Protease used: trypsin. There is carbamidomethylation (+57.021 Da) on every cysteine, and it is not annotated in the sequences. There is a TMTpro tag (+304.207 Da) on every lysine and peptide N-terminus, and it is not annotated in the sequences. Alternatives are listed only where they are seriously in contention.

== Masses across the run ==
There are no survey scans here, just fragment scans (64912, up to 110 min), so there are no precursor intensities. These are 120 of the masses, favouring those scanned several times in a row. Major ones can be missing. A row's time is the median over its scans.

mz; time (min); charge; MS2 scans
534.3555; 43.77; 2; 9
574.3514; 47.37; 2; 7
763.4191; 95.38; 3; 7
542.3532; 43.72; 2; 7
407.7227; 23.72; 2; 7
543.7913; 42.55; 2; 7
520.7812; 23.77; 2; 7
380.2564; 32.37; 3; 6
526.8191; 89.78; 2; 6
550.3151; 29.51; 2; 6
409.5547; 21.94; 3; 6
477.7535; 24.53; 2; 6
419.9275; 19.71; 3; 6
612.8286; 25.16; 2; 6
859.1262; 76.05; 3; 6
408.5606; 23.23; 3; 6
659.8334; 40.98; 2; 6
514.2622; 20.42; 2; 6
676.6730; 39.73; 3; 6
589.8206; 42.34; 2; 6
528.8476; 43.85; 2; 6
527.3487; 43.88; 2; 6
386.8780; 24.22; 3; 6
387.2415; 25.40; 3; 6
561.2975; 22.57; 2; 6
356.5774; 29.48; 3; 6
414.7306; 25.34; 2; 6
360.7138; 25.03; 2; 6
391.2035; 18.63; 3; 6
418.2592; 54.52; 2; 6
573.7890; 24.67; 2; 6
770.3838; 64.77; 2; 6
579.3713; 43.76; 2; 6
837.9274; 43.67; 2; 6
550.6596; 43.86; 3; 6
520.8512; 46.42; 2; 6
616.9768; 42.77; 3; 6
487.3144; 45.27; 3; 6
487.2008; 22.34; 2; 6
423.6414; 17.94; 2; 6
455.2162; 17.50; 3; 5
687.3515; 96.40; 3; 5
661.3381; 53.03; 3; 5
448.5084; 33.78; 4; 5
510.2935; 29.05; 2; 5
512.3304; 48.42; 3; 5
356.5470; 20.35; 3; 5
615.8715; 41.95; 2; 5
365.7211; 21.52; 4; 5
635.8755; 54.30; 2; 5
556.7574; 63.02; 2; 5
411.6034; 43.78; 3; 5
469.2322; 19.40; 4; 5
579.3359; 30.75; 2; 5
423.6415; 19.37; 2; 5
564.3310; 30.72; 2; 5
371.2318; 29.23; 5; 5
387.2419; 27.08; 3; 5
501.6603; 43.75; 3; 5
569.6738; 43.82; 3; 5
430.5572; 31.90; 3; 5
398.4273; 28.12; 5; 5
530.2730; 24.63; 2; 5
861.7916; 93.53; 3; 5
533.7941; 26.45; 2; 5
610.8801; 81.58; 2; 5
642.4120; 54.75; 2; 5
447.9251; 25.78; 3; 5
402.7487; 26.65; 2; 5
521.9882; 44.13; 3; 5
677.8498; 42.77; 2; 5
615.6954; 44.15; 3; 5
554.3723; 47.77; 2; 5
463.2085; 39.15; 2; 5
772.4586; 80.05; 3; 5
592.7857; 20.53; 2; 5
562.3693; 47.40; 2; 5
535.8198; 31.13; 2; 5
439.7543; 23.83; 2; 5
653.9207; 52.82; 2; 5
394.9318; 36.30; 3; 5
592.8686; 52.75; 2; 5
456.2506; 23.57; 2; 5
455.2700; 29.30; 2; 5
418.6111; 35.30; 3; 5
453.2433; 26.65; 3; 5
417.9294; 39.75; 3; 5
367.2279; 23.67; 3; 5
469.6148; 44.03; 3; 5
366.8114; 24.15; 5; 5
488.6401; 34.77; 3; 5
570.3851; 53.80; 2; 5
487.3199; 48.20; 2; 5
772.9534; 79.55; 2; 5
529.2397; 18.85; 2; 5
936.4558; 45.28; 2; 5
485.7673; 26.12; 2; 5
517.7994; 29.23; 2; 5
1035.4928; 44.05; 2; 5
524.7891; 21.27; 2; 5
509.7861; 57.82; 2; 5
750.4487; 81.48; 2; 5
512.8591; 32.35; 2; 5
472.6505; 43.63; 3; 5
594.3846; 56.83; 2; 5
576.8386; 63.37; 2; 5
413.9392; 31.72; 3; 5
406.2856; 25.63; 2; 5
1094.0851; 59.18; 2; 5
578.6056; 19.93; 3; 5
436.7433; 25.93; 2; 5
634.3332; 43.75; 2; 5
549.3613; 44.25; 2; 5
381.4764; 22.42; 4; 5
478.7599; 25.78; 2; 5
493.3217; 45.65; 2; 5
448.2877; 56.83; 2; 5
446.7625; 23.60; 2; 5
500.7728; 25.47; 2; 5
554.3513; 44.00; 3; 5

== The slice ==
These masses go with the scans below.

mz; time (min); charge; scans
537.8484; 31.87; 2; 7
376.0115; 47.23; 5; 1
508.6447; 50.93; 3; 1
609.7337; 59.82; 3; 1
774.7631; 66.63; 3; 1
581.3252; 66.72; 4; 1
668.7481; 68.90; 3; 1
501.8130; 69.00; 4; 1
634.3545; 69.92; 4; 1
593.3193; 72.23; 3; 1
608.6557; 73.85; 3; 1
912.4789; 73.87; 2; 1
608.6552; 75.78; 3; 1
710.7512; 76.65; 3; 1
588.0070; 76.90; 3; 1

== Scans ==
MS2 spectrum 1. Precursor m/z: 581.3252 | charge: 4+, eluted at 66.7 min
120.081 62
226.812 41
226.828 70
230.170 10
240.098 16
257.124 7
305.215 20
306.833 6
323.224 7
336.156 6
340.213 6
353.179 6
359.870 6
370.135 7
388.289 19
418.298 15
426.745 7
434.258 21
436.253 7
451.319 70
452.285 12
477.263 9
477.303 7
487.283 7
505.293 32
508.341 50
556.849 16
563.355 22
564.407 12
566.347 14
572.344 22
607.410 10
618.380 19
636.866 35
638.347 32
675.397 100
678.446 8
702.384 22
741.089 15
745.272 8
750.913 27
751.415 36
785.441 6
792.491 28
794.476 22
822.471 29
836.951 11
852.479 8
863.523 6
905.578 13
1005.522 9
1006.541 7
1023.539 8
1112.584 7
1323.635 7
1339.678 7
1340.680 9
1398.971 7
Peak labels:
m/z 451.319: y1
m/z 566.347: y2
m/z 556.849: y4++
m/z 636.866: y5++
m/z 702.384: y6++
m/z 750.913: y7++
m/z 434.258: b1
m/z 505.293: b2
m/z 618.380: b3
m/z 675.397: b4
m/z 822.471: b5
m/z 487.283: b2-H2O
m/z 477.303: a2
m/z 794.476: a5
m/z 120.081: imm. F
m/z 305.215: intact tag
m/z 751.415: y7++ 13C
Match: EALGFPMCNKDK
Estimated probability: 0.99
Probable second peptide in the scan: FADLTGNNVGK (3+), giving y2 508.341, y3 607.410, b3 638.347, b5 852.479, b7 1023.539

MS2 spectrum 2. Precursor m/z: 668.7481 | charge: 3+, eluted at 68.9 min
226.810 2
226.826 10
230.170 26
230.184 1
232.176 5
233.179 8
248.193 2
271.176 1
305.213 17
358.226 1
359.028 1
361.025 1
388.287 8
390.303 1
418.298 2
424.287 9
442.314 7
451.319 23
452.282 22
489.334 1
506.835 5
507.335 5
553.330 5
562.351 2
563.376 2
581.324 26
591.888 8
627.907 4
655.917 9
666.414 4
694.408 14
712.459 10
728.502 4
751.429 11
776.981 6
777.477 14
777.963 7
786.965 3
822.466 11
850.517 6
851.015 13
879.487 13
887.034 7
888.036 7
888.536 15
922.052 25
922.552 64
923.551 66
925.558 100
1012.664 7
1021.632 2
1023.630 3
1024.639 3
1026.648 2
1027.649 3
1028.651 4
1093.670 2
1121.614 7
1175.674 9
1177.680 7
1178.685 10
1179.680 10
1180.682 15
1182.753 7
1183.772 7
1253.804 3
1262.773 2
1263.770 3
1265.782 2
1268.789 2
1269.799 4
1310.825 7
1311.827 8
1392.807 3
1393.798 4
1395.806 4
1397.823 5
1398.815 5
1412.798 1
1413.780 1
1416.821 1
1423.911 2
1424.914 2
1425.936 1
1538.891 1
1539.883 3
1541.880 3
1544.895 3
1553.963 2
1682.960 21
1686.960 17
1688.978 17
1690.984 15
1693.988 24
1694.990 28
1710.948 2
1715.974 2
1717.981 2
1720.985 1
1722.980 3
Peak labels:
m/z 451.319: y1
m/z 442.314: y2++
m/z 1012.664: y3
m/z 506.835: y3++
m/z 563.376: y4++
m/z 591.888: y5++
m/z 1253.804: y6
m/z 1310.825: y7
m/z 655.917: y7++
m/z 1423.911: y8
m/z 712.459: y8++
m/z 776.981: y9++
m/z 452.282: b1
m/z 581.324: b2
m/z 694.408: b3
m/z 751.429: b4
m/z 822.466: b5
m/z 879.487: b6
m/z 1121.614: b8
m/z 424.287: a1
m/z 553.330: a2
m/z 666.414: a3
m/z 305.213: intact tag
m/z 507.335: y3++ 13C
m/z 1311.827: y7 13C
m/z 1424.914: y8 13C
Match: FELGAGIEKK
Estimated probability: 0.99

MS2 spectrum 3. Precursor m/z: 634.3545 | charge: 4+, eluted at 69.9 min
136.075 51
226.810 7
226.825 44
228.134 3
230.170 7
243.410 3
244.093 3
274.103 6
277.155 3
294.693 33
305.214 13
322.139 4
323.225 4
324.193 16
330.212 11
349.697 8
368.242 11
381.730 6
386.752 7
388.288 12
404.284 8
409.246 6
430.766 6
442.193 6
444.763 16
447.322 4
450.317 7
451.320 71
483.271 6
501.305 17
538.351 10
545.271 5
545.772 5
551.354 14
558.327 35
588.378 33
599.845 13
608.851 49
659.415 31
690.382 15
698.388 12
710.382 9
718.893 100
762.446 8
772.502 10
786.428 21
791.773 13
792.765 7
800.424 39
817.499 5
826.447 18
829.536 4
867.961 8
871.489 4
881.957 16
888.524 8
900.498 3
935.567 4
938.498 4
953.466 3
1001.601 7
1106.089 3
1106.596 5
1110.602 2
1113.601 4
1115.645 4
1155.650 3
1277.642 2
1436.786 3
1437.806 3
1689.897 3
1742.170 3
Peak labels:
m/z 451.320: y1
m/z 588.378: y2
m/z 294.693: y2++
m/z 659.415: y3
m/z 330.212: y3++
m/z 772.502: y4
m/z 386.752: y4++
m/z 935.567: y5
m/z 1155.650: y7
m/z 710.382: y9++
m/z 324.193: b3++
m/z 409.246: b5++
m/z 888.524: b6
m/z 444.763: b6++
m/z 1001.601: b7
m/z 501.305: b7++
m/z 1115.645: b8
m/z 558.327: b8++
m/z 608.851: b9++
m/z 690.382: b10++
m/z 1436.786: b11
m/z 718.893: b11++
m/z 800.424: b12++
m/z 881.957: b13++
m/z 938.498: b14++
m/z 871.489: b6-NH3
m/z 599.845: b9-H2O++
m/z 228.134: int(IN)
m/z 277.155: int(YL)
m/z 322.139: int(TYG)
m/z 136.075: imm. Y
m/z 305.214: intact tag
Match: RADVAAINTYGYYLAHK
Estimated probability: 0.99

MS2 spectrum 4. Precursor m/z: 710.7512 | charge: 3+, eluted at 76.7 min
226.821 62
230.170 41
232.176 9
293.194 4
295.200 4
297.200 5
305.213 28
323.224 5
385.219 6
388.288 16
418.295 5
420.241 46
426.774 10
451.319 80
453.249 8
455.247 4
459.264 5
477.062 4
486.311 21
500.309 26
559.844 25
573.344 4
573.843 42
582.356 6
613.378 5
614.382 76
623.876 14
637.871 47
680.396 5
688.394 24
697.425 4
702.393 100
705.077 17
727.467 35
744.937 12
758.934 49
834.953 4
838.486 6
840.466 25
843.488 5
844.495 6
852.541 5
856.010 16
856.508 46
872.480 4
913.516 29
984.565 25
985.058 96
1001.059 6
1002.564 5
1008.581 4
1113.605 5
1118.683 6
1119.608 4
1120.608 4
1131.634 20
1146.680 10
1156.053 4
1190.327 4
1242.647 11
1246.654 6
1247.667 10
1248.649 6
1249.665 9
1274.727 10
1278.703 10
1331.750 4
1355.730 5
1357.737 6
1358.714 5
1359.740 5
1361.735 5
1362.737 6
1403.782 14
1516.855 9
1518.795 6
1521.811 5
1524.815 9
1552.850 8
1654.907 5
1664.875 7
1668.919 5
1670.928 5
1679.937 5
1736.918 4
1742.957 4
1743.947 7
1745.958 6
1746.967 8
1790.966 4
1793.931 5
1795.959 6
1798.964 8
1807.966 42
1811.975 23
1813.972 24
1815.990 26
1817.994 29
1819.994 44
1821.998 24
Peak labels:
m/z 451.319: y1
m/z 614.382: y2
m/z 727.467: y3
m/z 856.508: y4
m/z 984.565: y5
m/z 1131.634: y6
m/z 1278.703: y7
m/z 856.010: y8++
m/z 420.241: b1
m/z 852.541: b2
m/z 426.774: b2++
m/z 500.309: b3++
m/z 1146.680: b4
m/z 573.843: b4++
m/z 1274.727: b5
m/z 637.871: b5++
m/z 1403.782: b6
m/z 702.393: b6++
m/z 1516.855: b7
m/z 758.934: b7++
m/z 1679.937: b8
m/z 840.466: b8++
m/z 1118.683: a4
m/z 705.077: prec-NH3+++
m/z 305.213: intact tag
Match: DKFFQELYK
Estimated probability: 0.99

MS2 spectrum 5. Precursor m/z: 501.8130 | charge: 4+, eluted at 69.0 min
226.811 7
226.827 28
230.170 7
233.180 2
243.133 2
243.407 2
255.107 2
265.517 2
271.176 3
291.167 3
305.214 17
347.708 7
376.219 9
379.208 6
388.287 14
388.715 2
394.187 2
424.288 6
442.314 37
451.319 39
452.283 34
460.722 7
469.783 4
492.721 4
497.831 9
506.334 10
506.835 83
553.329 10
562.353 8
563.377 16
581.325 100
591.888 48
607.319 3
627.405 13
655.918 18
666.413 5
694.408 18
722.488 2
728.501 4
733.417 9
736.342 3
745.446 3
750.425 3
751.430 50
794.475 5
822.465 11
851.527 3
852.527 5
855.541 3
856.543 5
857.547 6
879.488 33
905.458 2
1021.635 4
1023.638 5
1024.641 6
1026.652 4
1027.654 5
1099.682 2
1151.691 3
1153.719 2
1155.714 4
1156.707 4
The same neutral mass as scan 2, in a different charge state and at about the same time. The peaks in common include that scan's b5, b6, y1, y2++, y3++, y4++, y5++ and y7++.
Peak labels:
m/z 451.319: y1
m/z 442.314: y2++
m/z 506.835: y3++
m/z 563.377: y4++
m/z 591.888: y5++
m/z 627.405: y6++
m/z 655.918: y7++
m/z 452.283: b1
m/z 581.325: b2
m/z 694.408: b3
m/z 751.430: b4
m/z 822.465: b5
m/z 879.488: b6
m/z 497.831: y3-H2O++
m/z 733.417: b4-H2O
m/z 424.288: a1
m/z 553.329: a2
m/z 666.413: a3
m/z 794.475: a5
m/z 243.133: int(EL)
m/z 562.353: int(EK)
m/z 305.214: intact tag
Match: FELGAGIEKK
Estimated probability: 0.99

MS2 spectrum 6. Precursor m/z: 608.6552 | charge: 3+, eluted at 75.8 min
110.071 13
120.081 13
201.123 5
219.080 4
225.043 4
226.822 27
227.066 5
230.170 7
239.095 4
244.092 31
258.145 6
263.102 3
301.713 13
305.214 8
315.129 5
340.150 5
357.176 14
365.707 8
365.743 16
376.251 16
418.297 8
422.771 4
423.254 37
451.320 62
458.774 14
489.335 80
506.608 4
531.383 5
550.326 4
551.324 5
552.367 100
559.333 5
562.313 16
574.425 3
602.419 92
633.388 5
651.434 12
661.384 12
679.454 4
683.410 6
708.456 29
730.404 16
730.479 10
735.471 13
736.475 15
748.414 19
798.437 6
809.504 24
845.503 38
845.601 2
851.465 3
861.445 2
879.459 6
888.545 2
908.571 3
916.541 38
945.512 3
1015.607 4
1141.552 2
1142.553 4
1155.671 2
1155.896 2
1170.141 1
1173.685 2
Peak labels:
m/z 451.320: y1
m/z 552.367: y2
m/z 683.410: y3
m/z 798.437: y4
m/z 945.512: y5
m/z 562.313: b2
m/z 661.384: b3
m/z 748.414: b4
m/z 879.459: b5
m/z 1141.552: b7
m/z 730.404: b4-H2O
m/z 861.445: b5-H2O
m/z 633.388: a3
m/z 851.465: a5
m/z 120.081: imm. F
m/z 305.214: intact tag
Match: T[Formyl]QVSMFDMTK
Estimated probability: 0.85

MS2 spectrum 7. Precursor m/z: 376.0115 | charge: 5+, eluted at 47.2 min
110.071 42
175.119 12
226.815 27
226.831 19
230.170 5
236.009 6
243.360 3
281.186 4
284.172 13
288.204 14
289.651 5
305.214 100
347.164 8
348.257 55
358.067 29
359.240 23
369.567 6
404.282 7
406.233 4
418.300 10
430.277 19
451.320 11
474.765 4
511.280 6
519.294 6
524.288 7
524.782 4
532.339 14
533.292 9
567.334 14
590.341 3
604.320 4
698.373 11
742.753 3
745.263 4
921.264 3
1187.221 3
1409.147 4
Peak labels:
m/z 175.119: y1
m/z 288.204: y2
m/z 359.240: y3
m/z 430.277: y4
m/z 567.334: y5
m/z 284.172: y5++
m/z 698.373: y6
m/z 406.233: y7++
m/z 474.765: y8++
m/z 604.320: y11++
m/z 418.300: b1
m/z 532.339: b2
m/z 533.292: b7++
m/z 524.288: b7-H2O++
m/z 524.782: b7-NH3++
m/z 110.071: imm. H
m/z 305.214: intact tag
Match: LNHSATHLMHAALR
Estimated probability: 0.99

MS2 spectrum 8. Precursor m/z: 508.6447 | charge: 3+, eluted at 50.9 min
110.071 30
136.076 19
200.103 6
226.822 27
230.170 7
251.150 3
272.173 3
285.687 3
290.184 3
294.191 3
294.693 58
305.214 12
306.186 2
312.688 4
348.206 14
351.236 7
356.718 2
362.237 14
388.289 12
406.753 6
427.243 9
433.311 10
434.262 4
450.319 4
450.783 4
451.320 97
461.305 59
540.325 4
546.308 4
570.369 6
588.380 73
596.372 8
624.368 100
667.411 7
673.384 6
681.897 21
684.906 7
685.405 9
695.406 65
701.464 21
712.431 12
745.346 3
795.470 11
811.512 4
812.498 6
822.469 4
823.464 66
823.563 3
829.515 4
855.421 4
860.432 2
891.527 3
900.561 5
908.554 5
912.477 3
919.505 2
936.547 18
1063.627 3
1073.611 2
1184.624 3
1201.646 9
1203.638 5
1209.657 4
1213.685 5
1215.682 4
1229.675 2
Peak labels:
m/z 451.320: y1
m/z 588.380: y2
m/z 294.693: y2++
m/z 701.464: y3
m/z 351.236: y3++
m/z 829.515: y4
m/z 900.561: y5
m/z 450.783: y5++
m/z 1063.627: y6
m/z 362.237: b1
m/z 461.305: b2
m/z 624.368: b3
m/z 695.406: b4
m/z 823.464: b5
m/z 936.547: b6
m/z 1073.611: b7
m/z 570.369: y2-H2O
m/z 811.512: y4-H2O
m/z 812.498: y4-NH3
m/z 406.753: y4-NH3++
m/z 433.311: a2
m/z 596.372: a3
m/z 667.411: a4
m/z 795.470: a5
m/z 908.554: a6
m/z 200.103: int(AQ)
m/z 251.150: int(LH)
m/z 110.071: imm. H
m/z 136.076: imm. Y
m/z 305.214: intact tag
Match: GVYAQLHK
Estimated probability: 0.99

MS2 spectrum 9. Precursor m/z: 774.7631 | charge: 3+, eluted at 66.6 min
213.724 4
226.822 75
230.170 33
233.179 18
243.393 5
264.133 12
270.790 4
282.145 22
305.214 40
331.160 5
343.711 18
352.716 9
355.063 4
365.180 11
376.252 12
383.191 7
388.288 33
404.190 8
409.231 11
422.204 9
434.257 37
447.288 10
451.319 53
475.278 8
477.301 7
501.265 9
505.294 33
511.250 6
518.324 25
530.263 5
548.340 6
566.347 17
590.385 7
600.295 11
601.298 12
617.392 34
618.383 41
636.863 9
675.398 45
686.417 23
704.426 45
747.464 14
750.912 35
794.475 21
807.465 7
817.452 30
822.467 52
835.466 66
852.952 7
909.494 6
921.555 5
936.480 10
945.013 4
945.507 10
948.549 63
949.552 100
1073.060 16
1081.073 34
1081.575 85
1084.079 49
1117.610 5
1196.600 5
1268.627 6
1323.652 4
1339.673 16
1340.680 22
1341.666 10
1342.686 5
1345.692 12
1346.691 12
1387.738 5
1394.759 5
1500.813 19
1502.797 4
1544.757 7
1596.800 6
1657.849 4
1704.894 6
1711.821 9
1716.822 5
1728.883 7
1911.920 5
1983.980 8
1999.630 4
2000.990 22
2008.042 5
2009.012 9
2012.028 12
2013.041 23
Same neutral mass as scan 1, at another charge and at about the same time. Recurring here: that scan's b2, b3, b4, b5, y1, y2, y5++ and y7++.
Peak labels:
m/z 451.319: y1
m/z 566.347: y2
m/z 636.863: y5++
m/z 1500.813: y7
m/z 750.912: y7++
m/z 1704.894: y9
m/z 852.952: y9++
m/z 909.494: y10++
m/z 945.013: y11++
m/z 434.257: b1
m/z 505.294: b2
m/z 618.383: b3
m/z 675.398: b4
m/z 822.467: b5
m/z 936.480: b11++
m/z 548.340: y2-H2O
m/z 477.301: a2
m/z 590.385: a3
m/z 794.475: a5
m/z 305.214: intact tag
Match: EALGFPMCNKDK
Estimated probability: 0.99

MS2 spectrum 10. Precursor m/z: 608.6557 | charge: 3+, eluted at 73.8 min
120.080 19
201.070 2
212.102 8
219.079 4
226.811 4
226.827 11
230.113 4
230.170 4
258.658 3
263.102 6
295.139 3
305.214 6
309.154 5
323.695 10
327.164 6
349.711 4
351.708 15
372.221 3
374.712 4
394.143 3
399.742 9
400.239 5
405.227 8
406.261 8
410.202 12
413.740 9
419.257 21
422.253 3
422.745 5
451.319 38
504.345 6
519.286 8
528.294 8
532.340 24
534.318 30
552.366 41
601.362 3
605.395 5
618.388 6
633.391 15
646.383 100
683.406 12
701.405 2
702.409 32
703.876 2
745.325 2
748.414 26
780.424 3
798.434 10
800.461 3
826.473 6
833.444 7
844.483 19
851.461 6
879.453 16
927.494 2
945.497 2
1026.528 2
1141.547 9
The same precursor as scan 6, but 2 min earlier. A modification may sit on another residue here, which would move the fragments between the two sites. The peaks in common include that scan's b4, b5, b7, y1, y2, y3, y4 and y5.
Peak labels:
m/z 451.319: y1
m/z 552.366: y2
m/z 683.406: y3
m/z 798.434: y4
m/z 945.497: y5
m/z 406.261: b1
m/z 534.318: b2
m/z 633.391: b3
m/z 748.414: b4
m/z 879.453: b5
m/z 1026.528: b6
m/z 1141.547: b7
m/z 780.424: y4-H2O
m/z 927.494: y5-H2O
m/z 605.395: a3
m/z 851.461: a5
m/z 394.143: int(S[Formyl]MF)
m/z 120.080: imm. F
m/z 305.214: intact tag
Match: TQVS[Formyl]MFDMTK
Estimated probability: 0.90

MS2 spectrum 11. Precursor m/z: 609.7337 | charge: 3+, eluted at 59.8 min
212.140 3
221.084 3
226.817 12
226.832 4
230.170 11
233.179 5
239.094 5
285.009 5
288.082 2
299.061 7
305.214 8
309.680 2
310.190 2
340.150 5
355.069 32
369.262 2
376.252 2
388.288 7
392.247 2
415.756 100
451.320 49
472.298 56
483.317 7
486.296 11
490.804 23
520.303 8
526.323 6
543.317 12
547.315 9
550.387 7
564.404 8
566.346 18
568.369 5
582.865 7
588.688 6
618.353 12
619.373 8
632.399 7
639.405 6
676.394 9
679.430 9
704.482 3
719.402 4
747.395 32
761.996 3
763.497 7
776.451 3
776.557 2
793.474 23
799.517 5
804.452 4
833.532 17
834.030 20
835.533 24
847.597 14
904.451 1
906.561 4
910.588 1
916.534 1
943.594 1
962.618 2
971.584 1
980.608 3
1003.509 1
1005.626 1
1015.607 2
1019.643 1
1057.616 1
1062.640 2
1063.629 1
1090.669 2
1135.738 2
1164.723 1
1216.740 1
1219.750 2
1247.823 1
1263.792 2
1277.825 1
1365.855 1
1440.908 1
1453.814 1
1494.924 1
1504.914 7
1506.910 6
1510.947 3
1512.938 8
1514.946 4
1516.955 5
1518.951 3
Peak labels:
m/z 451.320: y1
m/z 550.387: y2
m/z 776.557: y4
m/z 847.597: y5
m/z 962.618: y6
m/z 1019.643: y7
m/z 1090.669: y8
m/z 369.262: b1++
m/z 980.608: b4
m/z 490.804: b4++
m/z 526.323: b5++
m/z 1164.723: b6
m/z 582.865: b6++
m/z 639.405: b7++
m/z 305.214: intact tag
Match: KAGN[Deamidated]ALLVK
Estimated probability: 0.99

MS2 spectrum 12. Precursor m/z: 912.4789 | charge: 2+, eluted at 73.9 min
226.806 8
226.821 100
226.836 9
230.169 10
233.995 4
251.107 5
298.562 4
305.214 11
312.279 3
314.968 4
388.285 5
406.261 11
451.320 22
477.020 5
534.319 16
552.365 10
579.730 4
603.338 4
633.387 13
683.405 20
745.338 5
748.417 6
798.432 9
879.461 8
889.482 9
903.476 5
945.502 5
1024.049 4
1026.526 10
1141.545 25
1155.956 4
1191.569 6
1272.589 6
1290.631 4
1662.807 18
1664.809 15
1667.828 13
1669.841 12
Same neutral mass as scan 6, in a different charge state, but 2 min earlier. A modification may sit on another residue here, which would move the fragments between the two sites. The peaks in common include that scan's b4, b5, b7, y1, y2, y3, y4 and y5.
Peak labels:
m/z 451.320: y1
m/z 552.365: y2
m/z 683.405: y3
m/z 798.432: y4
m/z 945.502: y5
m/z 1191.569: y7
m/z 1290.631: y8
m/z 406.261: b1
m/z 534.319: b2
m/z 633.387: b3
m/z 748.417: b4
m/z 879.461: b5
m/z 1026.526: b6
m/z 1141.545: b7
m/z 1272.589: b8
m/z 903.476: prec-H2O++
m/z 305.214: intact tag
Match: TQVS[Formyl]MFDMTK
Estimated probability: 0.90

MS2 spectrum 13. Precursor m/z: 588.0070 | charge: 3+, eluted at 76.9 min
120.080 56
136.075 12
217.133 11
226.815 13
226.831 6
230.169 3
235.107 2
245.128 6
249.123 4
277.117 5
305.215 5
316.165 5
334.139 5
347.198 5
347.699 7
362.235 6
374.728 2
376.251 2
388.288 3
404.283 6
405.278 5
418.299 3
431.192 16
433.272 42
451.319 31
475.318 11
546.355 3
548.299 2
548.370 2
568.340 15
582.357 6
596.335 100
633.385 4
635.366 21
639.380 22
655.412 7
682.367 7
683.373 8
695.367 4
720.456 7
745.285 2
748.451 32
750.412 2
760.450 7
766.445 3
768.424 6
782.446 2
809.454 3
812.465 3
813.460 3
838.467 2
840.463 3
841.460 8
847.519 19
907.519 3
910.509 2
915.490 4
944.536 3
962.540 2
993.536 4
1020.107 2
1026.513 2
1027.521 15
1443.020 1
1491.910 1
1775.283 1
Peak labels:
m/z 451.319: y1
m/z 582.357: y2
m/z 639.380: y3
m/z 768.424: y4
m/z 915.490: y5
m/z 404.283: b1
m/z 635.366: b4
m/z 748.451: b5
m/z 847.519: b6
m/z 750.412: y4-H2O
m/z 720.456: a5
m/z 334.139: int(FEG)
m/z 120.080: imm. F
m/z 305.215: intact tag
Match: VSSGLVFEGMK
Estimated probability: 0.99

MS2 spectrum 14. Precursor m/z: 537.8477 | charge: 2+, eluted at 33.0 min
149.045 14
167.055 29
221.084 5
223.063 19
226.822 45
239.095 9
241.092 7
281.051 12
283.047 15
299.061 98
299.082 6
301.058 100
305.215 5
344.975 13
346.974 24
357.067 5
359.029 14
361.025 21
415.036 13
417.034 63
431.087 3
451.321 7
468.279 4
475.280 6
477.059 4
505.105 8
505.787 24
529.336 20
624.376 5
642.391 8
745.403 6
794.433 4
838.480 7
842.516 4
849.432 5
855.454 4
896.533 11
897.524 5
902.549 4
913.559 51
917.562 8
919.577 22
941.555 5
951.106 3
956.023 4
Peak labels: none
Match: not identified

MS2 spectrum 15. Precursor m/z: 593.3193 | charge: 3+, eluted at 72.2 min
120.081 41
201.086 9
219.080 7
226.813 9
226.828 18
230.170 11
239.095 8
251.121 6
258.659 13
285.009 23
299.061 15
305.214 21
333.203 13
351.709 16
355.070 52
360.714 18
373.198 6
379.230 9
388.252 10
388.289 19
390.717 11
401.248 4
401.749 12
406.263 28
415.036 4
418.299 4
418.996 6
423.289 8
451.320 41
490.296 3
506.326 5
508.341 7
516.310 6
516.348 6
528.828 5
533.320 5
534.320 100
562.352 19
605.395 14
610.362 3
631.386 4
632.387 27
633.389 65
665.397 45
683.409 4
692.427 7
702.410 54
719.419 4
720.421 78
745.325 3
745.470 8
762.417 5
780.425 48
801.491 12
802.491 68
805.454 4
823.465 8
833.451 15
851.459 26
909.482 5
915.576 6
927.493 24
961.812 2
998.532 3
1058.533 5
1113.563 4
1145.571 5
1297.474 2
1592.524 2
Relative to scan 12, the neutral mass is about 46.01 Da lighter. Recurring here: scan 12's b1, b2, b3 and y1. Moved by the same mass: scan 12's y7 to 1145.571.
Peak labels:
m/z 451.320: y1
m/z 665.397: y3
m/z 333.203: y3++
m/z 780.425: y4
m/z 390.717: y4++
m/z 927.493: y5
m/z 1058.533: y6
m/z 1145.571: y7
m/z 406.263: b1
m/z 534.320: b2
m/z 633.389: b3
m/z 720.421: b4
m/z 851.459: b5
m/z 998.532: b6
m/z 1113.563: b7
m/z 516.348: y2-H2O
m/z 762.417: y4-H2O
m/z 909.482: y5-H2O
m/z 516.310: b2-H2O
m/z 702.410: b4-H2O
m/z 833.451: b5-H2O
m/z 506.326: a2
m/z 605.395: a3
m/z 692.427: a4
m/z 823.465: a5
m/z 219.080: int(SM)
m/z 120.081: imm. F
m/z 305.214: intact tag
Match: TQVSMFDMT[Dehydrated]K
Estimated probability: 0.90

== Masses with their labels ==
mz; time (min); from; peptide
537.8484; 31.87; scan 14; no label
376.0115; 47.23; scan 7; LNHSATHLMHAALR
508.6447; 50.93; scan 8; GVYAQLHK
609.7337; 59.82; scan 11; KAGN[Deamidated]ALLVK
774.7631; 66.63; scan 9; EALGFPMCNKDK
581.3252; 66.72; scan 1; EALGFPMCNKDK
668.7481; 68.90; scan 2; FELGAGIEKK
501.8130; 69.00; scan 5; FELGAGIEKK
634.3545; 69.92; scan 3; RADVAAINTYGYYLAHK
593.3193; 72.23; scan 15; TQVSMFDMT[Dehydrated]K
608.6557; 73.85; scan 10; TQVS[Formyl]MFDMTK
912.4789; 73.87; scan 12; TQVS[Formyl]MFDMTK
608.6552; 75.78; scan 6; T[Formyl]QVSMFDMTK
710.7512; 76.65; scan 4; DKFFQELYK
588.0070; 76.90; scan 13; VSSGLVFEGMK